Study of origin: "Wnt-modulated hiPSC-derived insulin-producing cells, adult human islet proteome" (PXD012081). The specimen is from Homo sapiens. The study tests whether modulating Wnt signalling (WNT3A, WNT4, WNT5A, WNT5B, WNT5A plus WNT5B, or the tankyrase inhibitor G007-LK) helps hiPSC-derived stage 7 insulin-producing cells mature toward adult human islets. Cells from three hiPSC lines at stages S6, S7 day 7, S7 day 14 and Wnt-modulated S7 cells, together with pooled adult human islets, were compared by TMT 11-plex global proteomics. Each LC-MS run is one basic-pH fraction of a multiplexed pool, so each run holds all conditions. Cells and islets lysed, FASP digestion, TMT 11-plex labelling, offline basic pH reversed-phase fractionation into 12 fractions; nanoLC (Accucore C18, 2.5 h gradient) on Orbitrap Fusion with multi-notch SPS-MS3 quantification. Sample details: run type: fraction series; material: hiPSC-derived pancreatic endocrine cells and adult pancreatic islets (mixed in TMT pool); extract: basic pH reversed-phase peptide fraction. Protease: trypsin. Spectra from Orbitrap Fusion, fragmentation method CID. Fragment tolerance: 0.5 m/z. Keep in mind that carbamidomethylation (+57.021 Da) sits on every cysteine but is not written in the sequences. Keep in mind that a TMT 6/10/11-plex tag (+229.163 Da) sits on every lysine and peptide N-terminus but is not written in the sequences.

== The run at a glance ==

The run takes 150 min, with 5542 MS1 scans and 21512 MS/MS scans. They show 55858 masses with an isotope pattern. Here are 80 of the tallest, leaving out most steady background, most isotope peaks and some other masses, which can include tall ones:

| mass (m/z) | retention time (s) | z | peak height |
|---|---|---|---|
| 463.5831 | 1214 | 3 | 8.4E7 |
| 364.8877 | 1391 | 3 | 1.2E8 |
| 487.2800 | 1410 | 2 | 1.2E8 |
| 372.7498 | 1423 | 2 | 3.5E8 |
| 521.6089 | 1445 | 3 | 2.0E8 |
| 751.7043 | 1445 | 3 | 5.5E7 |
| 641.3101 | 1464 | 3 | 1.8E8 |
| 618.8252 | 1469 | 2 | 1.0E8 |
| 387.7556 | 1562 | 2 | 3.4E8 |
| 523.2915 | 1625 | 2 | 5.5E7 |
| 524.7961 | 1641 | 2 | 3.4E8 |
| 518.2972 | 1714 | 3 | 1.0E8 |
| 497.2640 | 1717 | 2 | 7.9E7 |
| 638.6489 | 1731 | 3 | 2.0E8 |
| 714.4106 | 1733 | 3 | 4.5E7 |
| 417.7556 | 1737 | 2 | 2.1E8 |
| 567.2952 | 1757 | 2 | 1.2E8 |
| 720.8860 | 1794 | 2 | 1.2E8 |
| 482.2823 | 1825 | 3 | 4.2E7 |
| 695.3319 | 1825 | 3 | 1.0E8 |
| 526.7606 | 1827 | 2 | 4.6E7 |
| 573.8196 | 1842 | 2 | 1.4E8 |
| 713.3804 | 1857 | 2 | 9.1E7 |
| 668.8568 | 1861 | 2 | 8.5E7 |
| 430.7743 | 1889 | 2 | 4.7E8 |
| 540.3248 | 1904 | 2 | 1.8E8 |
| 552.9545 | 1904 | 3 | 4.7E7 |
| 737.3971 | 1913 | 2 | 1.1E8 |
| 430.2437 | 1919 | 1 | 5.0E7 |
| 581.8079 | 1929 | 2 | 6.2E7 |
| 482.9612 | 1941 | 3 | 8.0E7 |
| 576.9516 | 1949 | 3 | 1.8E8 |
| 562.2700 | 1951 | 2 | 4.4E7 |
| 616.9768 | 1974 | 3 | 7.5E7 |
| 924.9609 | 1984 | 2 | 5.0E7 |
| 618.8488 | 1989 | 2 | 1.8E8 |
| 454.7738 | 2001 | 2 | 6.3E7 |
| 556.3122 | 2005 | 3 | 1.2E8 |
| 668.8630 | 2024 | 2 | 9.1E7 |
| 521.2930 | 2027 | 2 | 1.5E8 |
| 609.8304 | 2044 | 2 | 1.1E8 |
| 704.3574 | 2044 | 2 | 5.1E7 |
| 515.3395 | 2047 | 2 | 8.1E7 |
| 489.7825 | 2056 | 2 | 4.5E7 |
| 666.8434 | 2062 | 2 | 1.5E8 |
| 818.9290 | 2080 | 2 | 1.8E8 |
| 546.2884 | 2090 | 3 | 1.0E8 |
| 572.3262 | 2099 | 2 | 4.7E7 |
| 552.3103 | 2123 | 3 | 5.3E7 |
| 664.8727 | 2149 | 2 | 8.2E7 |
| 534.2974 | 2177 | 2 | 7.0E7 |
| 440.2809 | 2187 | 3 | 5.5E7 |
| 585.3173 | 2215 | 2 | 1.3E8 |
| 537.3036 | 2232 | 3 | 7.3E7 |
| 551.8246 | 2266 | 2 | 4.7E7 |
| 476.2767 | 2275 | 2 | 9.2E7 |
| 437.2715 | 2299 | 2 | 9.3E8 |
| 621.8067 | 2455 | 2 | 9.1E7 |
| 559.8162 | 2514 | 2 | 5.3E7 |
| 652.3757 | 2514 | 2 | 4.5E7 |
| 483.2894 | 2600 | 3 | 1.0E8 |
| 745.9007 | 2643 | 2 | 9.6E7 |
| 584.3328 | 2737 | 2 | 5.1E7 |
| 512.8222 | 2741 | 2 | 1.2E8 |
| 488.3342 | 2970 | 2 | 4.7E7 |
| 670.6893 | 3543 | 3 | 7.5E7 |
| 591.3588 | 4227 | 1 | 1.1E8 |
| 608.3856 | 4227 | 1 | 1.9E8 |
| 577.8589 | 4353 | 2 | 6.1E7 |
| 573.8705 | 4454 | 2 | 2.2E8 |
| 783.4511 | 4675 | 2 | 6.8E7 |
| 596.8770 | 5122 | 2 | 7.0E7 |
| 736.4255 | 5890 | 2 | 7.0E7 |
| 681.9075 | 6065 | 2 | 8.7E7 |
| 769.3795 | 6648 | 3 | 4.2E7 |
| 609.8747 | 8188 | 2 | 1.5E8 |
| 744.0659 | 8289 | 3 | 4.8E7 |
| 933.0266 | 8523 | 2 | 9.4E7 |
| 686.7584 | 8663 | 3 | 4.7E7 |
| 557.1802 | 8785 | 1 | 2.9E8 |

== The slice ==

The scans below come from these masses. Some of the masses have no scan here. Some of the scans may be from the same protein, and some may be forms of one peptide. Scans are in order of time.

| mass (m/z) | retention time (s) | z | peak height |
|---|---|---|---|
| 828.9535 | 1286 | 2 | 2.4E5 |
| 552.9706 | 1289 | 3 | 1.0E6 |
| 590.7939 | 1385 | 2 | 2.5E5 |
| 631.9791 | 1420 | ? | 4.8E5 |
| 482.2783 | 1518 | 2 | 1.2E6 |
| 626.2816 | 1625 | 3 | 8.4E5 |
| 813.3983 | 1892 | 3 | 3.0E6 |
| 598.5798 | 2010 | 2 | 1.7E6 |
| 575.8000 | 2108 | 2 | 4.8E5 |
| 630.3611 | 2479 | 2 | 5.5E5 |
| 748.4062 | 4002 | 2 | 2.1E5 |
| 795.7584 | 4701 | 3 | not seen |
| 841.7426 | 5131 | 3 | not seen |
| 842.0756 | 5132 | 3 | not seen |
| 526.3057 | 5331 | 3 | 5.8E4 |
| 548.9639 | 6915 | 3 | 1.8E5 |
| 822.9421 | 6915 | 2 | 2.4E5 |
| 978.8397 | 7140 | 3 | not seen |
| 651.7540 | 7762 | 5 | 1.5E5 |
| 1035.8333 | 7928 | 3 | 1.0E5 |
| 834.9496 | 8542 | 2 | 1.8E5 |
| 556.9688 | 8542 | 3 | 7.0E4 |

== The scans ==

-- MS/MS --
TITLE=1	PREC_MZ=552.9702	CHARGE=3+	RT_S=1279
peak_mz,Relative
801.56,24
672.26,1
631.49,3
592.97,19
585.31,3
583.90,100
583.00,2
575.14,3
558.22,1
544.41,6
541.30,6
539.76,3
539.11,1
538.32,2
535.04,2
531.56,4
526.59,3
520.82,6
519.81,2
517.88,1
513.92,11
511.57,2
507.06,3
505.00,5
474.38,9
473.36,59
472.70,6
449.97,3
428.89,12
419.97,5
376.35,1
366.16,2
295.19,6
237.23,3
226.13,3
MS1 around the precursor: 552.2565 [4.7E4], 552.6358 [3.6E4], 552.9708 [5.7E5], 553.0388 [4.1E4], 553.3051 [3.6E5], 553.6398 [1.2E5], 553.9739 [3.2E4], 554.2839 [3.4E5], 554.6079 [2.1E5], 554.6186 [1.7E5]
Call: QAENEPQSAPK (99%)
Peak annotations: 583.90 (b9-H2O^2), 473.36 (y2), 801.56 (b5), 592.97 (b9^2), 428.89 (y6^2), 513.92 (b7^2), 474.38 (y2 isotope), 544.41 (y3), 237.23 (y2^2), 631.49 (y4), 449.97 (b6^2)

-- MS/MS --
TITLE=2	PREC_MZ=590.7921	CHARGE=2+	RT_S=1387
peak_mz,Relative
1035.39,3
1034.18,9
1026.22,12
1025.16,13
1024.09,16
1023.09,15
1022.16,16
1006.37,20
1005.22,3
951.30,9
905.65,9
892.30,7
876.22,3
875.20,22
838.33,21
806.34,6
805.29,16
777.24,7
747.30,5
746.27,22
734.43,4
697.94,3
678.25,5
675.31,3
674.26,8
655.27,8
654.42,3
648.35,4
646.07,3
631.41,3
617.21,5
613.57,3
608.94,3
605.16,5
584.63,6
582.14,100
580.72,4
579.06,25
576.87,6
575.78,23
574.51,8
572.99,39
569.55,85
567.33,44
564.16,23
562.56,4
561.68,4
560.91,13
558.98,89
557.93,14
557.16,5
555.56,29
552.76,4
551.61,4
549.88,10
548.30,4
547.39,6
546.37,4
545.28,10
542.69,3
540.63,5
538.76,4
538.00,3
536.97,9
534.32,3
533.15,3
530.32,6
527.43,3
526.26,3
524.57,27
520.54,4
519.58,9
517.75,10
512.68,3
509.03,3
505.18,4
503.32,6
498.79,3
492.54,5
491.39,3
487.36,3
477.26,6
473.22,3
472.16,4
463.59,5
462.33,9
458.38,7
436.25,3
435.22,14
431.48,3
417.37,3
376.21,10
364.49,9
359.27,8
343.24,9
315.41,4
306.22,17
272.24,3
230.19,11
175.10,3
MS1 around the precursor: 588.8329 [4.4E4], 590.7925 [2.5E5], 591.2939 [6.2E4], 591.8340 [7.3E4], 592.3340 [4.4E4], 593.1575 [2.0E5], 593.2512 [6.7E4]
Call: LCNGMSNR (99%)
Peak annotations: 582.14 (precursor-H2O^2), 564.16 (y5), 875.20 (b6-NH3), 838.33 (y7), 1006.37 (b7), 805.29 (b5), 376.21 (y3), 343.24 (b1), 674.26 (b4), 892.30 (b6), 806.34 (b5 isotope), 503.32 (b2), 678.25 (y6), 617.21 (b3), 175.10 (y1), 675.31 (b4 isotope), 876.22 (b6-NH3 isotope)

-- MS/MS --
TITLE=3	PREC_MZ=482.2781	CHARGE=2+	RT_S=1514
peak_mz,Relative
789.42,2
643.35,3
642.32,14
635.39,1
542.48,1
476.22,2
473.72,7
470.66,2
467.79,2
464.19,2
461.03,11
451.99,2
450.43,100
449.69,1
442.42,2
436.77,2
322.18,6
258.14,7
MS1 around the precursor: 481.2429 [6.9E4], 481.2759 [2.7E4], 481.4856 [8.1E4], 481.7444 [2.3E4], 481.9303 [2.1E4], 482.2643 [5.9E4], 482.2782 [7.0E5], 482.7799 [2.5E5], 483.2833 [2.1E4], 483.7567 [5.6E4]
Call: none found

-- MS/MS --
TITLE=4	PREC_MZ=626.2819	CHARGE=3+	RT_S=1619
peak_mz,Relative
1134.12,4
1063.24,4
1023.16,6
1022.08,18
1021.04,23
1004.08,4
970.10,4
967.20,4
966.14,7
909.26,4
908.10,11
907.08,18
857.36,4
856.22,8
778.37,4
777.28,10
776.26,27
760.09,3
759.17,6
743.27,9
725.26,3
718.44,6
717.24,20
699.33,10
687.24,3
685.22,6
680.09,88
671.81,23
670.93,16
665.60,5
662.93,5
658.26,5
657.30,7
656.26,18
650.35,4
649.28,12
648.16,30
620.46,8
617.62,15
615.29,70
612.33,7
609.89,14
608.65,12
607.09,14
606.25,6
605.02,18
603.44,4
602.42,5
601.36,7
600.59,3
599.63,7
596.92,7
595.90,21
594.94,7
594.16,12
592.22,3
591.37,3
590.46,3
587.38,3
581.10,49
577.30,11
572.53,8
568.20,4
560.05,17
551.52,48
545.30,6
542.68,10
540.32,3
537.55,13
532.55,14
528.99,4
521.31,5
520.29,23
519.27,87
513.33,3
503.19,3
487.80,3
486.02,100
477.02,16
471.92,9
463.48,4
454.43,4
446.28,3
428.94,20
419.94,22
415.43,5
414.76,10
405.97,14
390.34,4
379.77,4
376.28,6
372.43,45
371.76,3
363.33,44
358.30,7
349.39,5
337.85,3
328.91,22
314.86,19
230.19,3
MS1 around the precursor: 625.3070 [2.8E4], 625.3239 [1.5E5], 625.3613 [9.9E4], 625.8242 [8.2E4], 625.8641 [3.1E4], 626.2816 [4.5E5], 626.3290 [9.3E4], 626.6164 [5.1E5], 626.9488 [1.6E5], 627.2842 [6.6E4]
Call: CEHSINMQEPSCR (99%)
Peak annotations: 486.02 (b6^2), 680.09 (y11^2 or b9^2), 519.27 (y4 or b2), 615.29 (b8^2), 551.52 (b7^2), 372.43 (b4^2), 648.16 (y5), 776.26 (y6), 328.91 (b3^2), 428.94 (b5^2), 656.26 (b3), 670.93 (b9-H2O^2 or y11-H2O^2), 649.28 (y5 isotope), 777.28 (y6 isotope), 743.27 (b4), 620.46 (precursor-H2O^3), 856.22 (b5), 657.30 (b3 isotope), 857.36 (b5 isotope), 725.26 (b4-H2O)

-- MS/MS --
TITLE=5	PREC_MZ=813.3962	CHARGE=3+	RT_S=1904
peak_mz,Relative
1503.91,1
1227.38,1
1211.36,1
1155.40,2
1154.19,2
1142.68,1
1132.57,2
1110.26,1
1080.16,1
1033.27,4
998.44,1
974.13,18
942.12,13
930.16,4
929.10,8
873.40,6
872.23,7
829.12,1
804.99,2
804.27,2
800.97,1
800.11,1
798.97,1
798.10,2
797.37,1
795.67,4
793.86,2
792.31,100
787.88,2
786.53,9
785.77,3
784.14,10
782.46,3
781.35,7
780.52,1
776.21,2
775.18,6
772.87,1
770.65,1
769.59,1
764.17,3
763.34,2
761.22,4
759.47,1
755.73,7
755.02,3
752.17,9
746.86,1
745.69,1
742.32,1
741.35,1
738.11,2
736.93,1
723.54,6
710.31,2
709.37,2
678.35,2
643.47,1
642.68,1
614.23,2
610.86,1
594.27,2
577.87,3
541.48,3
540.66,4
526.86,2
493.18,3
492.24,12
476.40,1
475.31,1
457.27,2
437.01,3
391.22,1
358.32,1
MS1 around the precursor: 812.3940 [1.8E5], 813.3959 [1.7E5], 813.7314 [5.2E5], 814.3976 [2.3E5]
Call: RGPP[+15.9949]GAP[+15.9949]GEM[+15.9949]GPQGPPGEP[+15.9949]GFR (50%) / RGP[+15.9949]PGAP[+15.9949]GEM[+15.9949]GPQGPPGEP[+15.9949]GFR (15%)
The peaks do not settle the modification site.
Peak annotations for the leading candidate: 974.13 (b18^2), 492.24 (y4), 784.14 (b14^2), 781.35 (b6), 872.23 (y8), 775.18 (y7), 540.66 (b9^2), 493.18 (y4 isotope), 782.46 (b6 isotope), 577.87 (y11^2), 776.21 (y7 isotope)

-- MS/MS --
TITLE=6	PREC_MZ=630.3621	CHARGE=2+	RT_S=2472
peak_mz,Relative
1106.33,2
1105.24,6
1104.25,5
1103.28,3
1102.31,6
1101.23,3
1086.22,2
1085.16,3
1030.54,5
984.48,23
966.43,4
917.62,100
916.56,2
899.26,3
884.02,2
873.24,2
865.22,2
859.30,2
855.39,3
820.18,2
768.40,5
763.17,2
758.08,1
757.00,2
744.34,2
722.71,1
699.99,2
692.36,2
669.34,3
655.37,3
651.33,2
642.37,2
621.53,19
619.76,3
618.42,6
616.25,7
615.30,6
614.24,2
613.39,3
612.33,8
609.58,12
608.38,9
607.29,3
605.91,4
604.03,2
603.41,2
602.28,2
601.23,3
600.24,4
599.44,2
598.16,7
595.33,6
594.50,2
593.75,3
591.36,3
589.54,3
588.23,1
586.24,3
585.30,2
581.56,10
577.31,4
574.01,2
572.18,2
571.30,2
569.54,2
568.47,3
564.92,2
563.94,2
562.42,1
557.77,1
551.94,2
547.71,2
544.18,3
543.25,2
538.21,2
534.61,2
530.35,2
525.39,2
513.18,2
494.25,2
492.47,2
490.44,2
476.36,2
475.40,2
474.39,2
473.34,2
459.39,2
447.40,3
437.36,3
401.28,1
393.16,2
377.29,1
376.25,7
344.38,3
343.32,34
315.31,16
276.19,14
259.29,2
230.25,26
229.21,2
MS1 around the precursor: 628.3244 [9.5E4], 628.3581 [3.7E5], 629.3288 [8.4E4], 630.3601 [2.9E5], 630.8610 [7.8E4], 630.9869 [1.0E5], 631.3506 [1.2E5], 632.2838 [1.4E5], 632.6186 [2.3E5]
Call: LPGATVSETR (99%)
Peak annotations: 917.62 (y9), 343.32 (b1), 984.48 (b8), 621.53 (precursor-H2O^2), 315.31 (a1), 276.19 (y2), 768.40 (b6), 669.34 (b5), 568.47 (b4), 855.39 (b7), 591.36 (y5), 651.33 (b5-H2O), 569.54 (b4 isotope)

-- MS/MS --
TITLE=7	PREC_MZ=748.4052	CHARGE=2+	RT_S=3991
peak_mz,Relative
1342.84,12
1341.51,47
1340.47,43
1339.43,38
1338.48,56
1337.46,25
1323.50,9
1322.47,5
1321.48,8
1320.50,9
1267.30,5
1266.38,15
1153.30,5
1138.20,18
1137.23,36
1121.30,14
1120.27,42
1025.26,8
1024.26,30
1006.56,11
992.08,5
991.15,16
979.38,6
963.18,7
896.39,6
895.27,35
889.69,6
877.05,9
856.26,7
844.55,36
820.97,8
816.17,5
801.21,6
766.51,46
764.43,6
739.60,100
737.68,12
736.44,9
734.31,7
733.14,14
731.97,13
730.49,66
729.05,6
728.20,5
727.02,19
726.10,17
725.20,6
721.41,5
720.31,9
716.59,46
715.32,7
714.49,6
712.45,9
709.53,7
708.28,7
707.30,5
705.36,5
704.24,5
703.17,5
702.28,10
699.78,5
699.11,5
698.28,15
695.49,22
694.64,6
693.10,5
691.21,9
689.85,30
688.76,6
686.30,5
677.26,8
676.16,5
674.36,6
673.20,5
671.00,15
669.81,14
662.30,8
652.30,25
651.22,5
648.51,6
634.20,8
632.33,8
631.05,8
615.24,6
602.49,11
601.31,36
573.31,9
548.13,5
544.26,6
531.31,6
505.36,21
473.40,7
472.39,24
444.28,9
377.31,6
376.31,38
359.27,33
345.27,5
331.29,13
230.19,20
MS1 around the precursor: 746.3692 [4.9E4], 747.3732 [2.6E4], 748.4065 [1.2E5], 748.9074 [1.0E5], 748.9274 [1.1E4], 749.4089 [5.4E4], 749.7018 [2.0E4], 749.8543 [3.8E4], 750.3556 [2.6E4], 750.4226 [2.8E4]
Call: ELEENFEK (99%)
Peak annotations: 739.60 (precursor-H2O^2), 730.49 (b4), 766.51 (y4), 376.31 (y1), 601.31 (b3), 844.55 (b5), 895.27 (y5), 359.27 (b1), 652.30 (y3), 472.39 (b2), 505.36 (y2), 331.29 (a1), 1006.56 (y6-H2O), 602.49 (b3 isotope), 444.28 (a2), 573.31 (a3), 712.45 (b4-H2O), 473.40 (b2 isotope), 896.39 (y5 isotope), 377.31 (y1 isotope)

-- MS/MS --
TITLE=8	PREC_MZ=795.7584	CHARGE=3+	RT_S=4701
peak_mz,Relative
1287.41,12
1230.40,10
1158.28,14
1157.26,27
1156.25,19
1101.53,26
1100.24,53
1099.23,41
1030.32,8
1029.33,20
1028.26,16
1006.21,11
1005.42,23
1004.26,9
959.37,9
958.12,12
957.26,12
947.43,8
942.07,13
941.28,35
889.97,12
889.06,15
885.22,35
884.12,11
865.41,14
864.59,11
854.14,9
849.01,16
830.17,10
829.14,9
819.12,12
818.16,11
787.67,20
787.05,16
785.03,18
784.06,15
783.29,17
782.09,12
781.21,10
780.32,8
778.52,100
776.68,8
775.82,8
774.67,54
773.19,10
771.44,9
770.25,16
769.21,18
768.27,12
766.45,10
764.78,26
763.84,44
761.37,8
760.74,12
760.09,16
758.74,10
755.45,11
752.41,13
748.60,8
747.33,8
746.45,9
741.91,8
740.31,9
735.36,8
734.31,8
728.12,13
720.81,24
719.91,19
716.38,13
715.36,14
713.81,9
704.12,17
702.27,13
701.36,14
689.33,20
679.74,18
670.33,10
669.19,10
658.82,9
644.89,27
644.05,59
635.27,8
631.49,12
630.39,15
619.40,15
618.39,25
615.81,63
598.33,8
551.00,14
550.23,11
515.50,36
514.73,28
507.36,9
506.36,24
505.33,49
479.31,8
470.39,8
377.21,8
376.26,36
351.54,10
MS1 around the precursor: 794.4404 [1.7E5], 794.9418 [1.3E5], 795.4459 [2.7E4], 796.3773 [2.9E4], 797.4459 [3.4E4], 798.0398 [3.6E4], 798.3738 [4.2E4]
Call: EGTLAQQAAGPQGEEALEK (99%)
Peak annotations: 778.52 (y13^2), 615.81 (y9^2), 644.05 (y10^2), 505.33 (y2), 376.26 (y1), 941.28 (b17^2), 618.39 (y3), 689.33 (y4), 719.91 (b13^2), 849.01 (b15^2), 630.39 (b4), 701.36 (b5), 550.23 (b9^2), 377.21 (y1 isotope), 947.43 (y6)

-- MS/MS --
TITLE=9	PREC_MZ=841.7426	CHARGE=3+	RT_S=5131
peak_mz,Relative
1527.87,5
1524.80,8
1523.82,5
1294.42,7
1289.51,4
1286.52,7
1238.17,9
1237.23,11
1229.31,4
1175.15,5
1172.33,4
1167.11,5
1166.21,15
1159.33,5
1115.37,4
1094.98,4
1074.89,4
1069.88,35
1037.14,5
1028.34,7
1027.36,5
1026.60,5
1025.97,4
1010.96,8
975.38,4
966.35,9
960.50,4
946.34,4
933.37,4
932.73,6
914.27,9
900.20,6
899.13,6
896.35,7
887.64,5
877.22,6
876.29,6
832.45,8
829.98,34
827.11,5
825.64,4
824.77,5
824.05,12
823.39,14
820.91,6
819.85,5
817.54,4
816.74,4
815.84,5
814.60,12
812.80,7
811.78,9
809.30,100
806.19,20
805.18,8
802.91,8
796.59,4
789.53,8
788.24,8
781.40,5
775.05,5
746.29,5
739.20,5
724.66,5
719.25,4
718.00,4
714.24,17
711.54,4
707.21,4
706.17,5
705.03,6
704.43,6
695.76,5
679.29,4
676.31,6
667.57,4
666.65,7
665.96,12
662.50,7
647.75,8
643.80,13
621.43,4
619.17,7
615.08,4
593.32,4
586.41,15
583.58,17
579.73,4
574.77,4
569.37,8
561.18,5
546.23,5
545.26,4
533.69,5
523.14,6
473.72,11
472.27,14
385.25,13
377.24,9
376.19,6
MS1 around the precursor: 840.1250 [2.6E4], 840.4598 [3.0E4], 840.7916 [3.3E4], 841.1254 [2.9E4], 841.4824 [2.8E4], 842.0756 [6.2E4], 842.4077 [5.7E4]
Call: FPSTGSCAEAGGGSNSLQNSPIR (99%)
Peak annotations: 809.30 (y7-H2O), 1069.88 (b20^2), 806.19 (b6), 714.24 (y6), 583.58 (b9^2), 1166.21 (b22-H2O^2 or b9), 586.41 (y5), 472.27 (y4), 643.80 (y13^2), 385.25 (y3), 1237.23 (b10), 966.35 (b7), 1238.17 (b10 isotope), 377.24 (b1), 914.27 (y8), 788.24 (b6-H2O), 647.75 (b11^2), 1294.42 (b11), 1028.34 (y9), 1286.52 (y13), 561.18 (b3), 1115.37 (y10), 719.25 (b5), 679.29 (y14^2)

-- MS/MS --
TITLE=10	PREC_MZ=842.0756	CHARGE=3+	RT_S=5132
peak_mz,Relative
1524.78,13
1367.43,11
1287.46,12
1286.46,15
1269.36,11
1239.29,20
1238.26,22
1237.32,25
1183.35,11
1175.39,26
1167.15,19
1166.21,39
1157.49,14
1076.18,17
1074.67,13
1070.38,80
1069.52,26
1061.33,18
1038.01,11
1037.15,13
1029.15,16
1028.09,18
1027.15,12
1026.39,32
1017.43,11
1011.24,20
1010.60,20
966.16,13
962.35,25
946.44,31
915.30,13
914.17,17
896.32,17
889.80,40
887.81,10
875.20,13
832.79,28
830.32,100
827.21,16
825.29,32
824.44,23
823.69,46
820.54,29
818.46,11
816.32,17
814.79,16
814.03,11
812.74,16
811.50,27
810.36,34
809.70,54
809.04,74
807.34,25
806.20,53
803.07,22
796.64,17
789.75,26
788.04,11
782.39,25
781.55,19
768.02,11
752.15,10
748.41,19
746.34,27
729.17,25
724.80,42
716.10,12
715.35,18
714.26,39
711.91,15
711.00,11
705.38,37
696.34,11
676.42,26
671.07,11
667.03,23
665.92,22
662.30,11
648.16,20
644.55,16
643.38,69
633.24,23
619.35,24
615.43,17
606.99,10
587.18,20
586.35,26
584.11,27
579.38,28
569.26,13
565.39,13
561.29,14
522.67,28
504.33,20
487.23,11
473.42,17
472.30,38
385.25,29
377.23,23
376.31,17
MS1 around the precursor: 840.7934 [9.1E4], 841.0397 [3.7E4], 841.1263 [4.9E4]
Call: FPSTGSCAEAGGGSNSLQNSPIR as its M+1 isotope (98%)
Peak annotations: 1070.38 (b20^2), 806.20 (b6), 714.26 (y6), 1166.21 (b22-H2O^2 or b9), 472.30 (y4), 1026.39 (b19^2), 385.25 (y3), 676.42 (b12^2), 586.35 (y5), 807.34 (b6 isotope), 1237.32 (b10), 377.23 (b1), 1238.26 (b10 isotope), 748.41 (b14^2), 715.35 (y6 isotope), 615.43 (y12^2), 896.32 (y8-H2O or b17-H2O^2), 827.21 (y7), 1286.46 (y13), 561.29 (b3), 1287.46 (y13 isotope), 662.30 (b4)

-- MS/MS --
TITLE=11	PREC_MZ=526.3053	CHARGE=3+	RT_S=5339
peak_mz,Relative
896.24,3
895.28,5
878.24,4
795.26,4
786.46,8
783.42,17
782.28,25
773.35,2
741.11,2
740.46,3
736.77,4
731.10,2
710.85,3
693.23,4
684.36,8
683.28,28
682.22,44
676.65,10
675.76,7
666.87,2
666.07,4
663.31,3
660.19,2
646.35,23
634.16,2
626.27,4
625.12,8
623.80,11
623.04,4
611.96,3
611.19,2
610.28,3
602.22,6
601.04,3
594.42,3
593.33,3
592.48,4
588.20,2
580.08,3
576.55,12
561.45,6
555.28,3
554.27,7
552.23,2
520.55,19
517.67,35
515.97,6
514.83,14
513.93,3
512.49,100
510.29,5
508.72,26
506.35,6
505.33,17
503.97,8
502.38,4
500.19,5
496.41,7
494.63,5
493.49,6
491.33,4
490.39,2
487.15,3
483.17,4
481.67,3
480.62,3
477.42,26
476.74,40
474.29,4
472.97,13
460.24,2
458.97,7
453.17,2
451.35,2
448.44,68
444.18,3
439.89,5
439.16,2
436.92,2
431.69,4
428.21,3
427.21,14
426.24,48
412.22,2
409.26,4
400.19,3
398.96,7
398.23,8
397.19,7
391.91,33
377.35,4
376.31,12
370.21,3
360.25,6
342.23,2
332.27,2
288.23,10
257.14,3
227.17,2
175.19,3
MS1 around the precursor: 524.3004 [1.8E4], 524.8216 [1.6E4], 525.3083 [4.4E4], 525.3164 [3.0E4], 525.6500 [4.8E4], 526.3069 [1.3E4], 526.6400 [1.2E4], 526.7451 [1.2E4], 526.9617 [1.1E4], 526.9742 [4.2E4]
Call: GLPGEVLGAQPGPR (99%)
Peak annotations: 512.49 (y10^2 or b9^2), 448.44 (b7^2), 426.24 (y4), 682.22 (y7), 476.74 (b8^2), 391.91 (b6^2), 782.28 (b6), 646.35 (y13^2), 520.55 (precursor-H2O^3), 427.21 (y4 isotope), 576.55 (b10^2), 625.12 (y6 or b11^2), 795.26 (y8)

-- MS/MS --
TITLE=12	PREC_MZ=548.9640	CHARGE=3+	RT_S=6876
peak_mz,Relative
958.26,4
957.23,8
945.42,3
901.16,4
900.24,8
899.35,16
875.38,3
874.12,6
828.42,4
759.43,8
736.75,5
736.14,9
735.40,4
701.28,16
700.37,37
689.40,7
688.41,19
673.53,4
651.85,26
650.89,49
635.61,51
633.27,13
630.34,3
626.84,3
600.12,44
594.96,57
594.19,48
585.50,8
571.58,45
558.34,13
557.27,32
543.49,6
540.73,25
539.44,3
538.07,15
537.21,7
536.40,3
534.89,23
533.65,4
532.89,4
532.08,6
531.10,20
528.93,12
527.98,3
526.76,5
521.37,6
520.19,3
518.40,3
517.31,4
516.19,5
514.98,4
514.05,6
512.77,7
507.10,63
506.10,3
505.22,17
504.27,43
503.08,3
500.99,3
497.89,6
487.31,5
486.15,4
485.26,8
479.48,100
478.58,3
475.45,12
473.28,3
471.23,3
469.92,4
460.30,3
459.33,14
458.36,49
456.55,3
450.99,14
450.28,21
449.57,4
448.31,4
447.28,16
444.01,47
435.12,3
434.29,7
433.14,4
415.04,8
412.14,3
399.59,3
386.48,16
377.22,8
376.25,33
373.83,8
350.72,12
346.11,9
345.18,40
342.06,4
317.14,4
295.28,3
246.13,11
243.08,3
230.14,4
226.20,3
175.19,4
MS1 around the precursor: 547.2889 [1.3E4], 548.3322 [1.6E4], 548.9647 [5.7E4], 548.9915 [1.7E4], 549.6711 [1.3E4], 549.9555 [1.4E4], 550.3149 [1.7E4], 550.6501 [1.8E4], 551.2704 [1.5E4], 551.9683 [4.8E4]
Call: NMPQADAMVLVAR (99%)
Peak annotations: 479.48 (b7^2), 650.89 (b10^2), 458.36 (y4), 594.19 (b9^2), 444.01 (b6^2), 345.18 (y3), 700.37 (b4 or b11^2), 557.27 (y5), 688.41 (y6), 447.28 (a2), 459.33 (y4 isotope), 558.34 (y5 isotope), 350.72 (b4^2), 246.13 (y2), 736.14 (b12^2), 759.43 (y7), 689.40 (y6 isotope), 175.19 (y1), 473.28 (y9^2), 945.42 (y9)

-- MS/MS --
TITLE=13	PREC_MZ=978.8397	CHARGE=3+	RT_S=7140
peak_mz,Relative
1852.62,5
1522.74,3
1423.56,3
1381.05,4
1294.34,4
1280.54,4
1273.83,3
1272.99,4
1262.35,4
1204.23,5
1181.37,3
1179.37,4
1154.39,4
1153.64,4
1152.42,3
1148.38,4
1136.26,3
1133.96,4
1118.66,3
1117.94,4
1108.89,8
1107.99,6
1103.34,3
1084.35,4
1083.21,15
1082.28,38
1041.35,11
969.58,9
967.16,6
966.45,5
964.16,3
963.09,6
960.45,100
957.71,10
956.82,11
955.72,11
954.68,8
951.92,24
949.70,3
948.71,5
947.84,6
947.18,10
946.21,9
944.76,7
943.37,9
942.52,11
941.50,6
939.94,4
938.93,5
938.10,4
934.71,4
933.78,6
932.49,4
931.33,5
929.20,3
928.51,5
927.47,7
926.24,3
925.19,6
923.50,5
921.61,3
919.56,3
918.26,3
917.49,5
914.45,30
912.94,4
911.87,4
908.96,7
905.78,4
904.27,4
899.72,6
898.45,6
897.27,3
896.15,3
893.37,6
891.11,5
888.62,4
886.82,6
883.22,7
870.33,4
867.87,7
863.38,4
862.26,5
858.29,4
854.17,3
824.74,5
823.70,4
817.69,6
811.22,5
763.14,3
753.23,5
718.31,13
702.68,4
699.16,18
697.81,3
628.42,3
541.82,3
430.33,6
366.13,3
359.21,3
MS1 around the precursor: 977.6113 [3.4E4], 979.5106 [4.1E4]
Call: EAPTAPSPAQTLENSEPAPVSQLQSR (99%)
Peak annotations: 1082.28 (y10), 914.45 (y8), 699.16 (b5), 1083.21 (y10 isotope), 718.31 (y6), 942.52 (y17^2), 883.22 (b7), 1179.37 (b10), 1118.66 (y21^2), 1522.74 (b13), 359.21 (b1)

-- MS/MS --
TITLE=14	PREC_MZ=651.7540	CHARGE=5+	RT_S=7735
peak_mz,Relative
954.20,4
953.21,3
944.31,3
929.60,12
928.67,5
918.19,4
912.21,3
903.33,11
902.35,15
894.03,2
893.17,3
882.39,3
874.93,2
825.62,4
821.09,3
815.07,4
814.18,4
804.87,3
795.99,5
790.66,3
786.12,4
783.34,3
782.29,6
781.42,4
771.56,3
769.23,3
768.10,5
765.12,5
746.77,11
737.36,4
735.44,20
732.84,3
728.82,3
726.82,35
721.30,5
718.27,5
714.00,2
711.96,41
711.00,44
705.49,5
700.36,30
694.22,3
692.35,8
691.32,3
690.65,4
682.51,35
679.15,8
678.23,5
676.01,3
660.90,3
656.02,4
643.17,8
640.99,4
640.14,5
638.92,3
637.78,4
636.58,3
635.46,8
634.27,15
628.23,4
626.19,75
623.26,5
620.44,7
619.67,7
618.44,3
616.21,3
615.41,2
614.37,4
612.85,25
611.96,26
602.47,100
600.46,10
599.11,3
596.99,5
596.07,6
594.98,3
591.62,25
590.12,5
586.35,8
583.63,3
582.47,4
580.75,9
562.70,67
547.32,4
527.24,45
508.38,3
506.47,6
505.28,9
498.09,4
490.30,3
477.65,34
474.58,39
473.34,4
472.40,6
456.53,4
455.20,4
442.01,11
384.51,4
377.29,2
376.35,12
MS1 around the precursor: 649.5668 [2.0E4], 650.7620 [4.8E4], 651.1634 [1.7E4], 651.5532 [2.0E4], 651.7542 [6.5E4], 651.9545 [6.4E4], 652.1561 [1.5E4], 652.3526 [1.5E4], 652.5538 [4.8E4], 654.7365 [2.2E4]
Call: unidentified

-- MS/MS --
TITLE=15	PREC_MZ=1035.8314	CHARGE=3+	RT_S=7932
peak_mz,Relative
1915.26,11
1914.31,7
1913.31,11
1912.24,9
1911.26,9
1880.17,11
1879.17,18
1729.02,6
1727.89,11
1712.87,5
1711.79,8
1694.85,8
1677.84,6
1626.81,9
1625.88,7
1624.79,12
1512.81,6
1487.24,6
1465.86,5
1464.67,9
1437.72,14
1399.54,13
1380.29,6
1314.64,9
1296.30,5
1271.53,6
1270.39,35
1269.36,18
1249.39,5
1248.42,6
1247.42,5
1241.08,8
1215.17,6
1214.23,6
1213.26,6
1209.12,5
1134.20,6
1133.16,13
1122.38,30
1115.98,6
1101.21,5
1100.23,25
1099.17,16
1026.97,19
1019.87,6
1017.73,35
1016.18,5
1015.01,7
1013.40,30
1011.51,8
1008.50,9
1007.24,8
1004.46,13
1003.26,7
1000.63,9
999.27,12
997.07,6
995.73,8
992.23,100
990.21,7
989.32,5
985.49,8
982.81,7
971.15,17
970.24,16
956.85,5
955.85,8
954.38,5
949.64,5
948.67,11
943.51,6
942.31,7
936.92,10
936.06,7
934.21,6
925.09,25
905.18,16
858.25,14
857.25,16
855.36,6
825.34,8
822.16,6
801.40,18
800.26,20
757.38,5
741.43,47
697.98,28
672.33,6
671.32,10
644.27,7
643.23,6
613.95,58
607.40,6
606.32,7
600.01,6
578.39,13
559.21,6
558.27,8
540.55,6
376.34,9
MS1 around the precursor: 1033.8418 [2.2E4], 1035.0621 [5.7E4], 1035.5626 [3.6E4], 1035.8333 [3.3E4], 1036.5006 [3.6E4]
Call: RLLSPAGSSGAPASPACSSPPSSEFMDVN (99%)
Peak annotations: 992.23 (b19^2), 613.95 (b11^2), 741.43 (b14^2), 1122.38 (y10), 697.98 (b13^2), 1437.72 (b27^2), 1133.16 (b22^2), 578.39 (b10^2), 1624.79 (y15), 1008.50 (y9-NH3), 1314.64 (b25^2), 1011.51 (b8), 1241.08 (b24^2), 1711.79 (y16), 1625.88 (y15 isotope), 1380.29 (b26^2), 1487.24 (b28^2), 1712.87 (y16 isotope)

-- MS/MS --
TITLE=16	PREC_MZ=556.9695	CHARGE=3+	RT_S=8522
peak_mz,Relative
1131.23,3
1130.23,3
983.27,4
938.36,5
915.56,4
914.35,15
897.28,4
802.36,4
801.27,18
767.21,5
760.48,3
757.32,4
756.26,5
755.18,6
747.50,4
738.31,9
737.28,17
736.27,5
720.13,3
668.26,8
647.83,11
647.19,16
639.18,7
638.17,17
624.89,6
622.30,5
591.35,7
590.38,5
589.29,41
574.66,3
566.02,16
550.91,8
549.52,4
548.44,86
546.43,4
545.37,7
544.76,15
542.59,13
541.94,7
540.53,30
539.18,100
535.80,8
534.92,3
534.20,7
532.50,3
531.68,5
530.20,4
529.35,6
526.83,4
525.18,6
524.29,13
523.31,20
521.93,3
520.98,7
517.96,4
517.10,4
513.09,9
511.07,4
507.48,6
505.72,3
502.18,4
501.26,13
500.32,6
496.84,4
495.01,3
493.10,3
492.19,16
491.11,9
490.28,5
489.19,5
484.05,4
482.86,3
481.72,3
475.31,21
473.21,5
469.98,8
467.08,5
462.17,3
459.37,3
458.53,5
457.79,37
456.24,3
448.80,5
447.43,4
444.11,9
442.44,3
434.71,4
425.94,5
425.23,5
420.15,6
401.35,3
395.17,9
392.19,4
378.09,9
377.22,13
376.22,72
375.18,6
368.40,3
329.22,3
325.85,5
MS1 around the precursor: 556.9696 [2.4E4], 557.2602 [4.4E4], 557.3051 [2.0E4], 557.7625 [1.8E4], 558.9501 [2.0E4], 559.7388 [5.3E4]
Call: DMIPDLSEYK (99%)
Peak annotations: 539.18 (y2), 376.22 (y1), 589.29 (b3), 457.79 (b6^2), 540.53 (y7^2), 801.27 (b5), 638.17 (b9-H2O^2), 737.28 (y4-H2O), 492.19 (y6^2 or b7-H2O^2), 566.02 (b8^2), 647.19 (b9^2), 914.35 (b6), 501.26 (b7^2), 377.22 (y1 isotope), 550.91 (precursor-H2O^3), 590.38 (b3 isotope), 802.36 (b5 isotope)

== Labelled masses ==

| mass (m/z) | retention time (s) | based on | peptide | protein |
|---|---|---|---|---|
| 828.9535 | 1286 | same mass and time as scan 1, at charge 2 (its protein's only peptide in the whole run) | QAENEPQSAPK | SCG2 (rests on one peptide) |
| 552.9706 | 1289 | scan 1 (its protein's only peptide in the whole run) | QAENEPQSAPK | SCG2 (rests on one peptide) |
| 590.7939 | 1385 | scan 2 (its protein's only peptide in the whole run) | LCNGMSNR | B4GALT7 (rests on one peptide) |
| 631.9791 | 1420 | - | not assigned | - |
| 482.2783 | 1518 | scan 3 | not assigned | - |
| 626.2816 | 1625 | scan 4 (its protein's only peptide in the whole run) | CEHSINMQEPSCR | TMEFF2 (rests on one peptide) |
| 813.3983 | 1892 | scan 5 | RGPP[+15.9949]GAP[+15.9949]GEM[+15.9949]GPQGPPGEP[+15.9949]GFR (only a guess) | COL4A2, if the peptide is right |
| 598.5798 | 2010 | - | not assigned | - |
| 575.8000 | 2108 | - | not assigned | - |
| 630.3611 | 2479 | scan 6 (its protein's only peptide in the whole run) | LPGATVSETR | TECPR2 (rests on one peptide) |
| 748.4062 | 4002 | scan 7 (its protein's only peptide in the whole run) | ELEENFEK | MTUS2 (rests on one peptide) |
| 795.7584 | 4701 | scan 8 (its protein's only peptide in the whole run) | EGTLAQQAAGPQGEEALEK | MAP7D2 (rests on one peptide) |
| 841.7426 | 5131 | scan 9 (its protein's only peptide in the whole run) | FPSTGSCAEAGGGSNSLQNSPIR | FRMD4A (rests on one peptide) |
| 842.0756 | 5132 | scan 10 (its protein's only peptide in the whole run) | FPSTGSCAEAGGGSNSLQNSPIR as its M+1 isotope | FRMD4A (rests on one peptide) |
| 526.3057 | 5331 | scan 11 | GLPGEVLGAQPGPR | COL4A2 |
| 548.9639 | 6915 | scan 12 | NMPQADAMVLVAR | NCOA5 |
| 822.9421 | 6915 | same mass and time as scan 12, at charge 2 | NMPQADAMVLVAR | NCOA5 |
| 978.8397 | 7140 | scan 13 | EAPTAPSPAQTLENSEPAPVSQLQSR | SEPTIN9 |
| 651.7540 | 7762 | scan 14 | not assigned | - |
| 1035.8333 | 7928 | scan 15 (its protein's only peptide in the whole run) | RLLSPAGSSGAPASPACSSPPSSEFMDVN | USP11 (rests on one peptide) |
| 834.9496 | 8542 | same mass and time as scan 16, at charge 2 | DMIPDLSEYK | OPA1 |
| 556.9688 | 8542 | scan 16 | DMIPDLSEYK | OPA1 |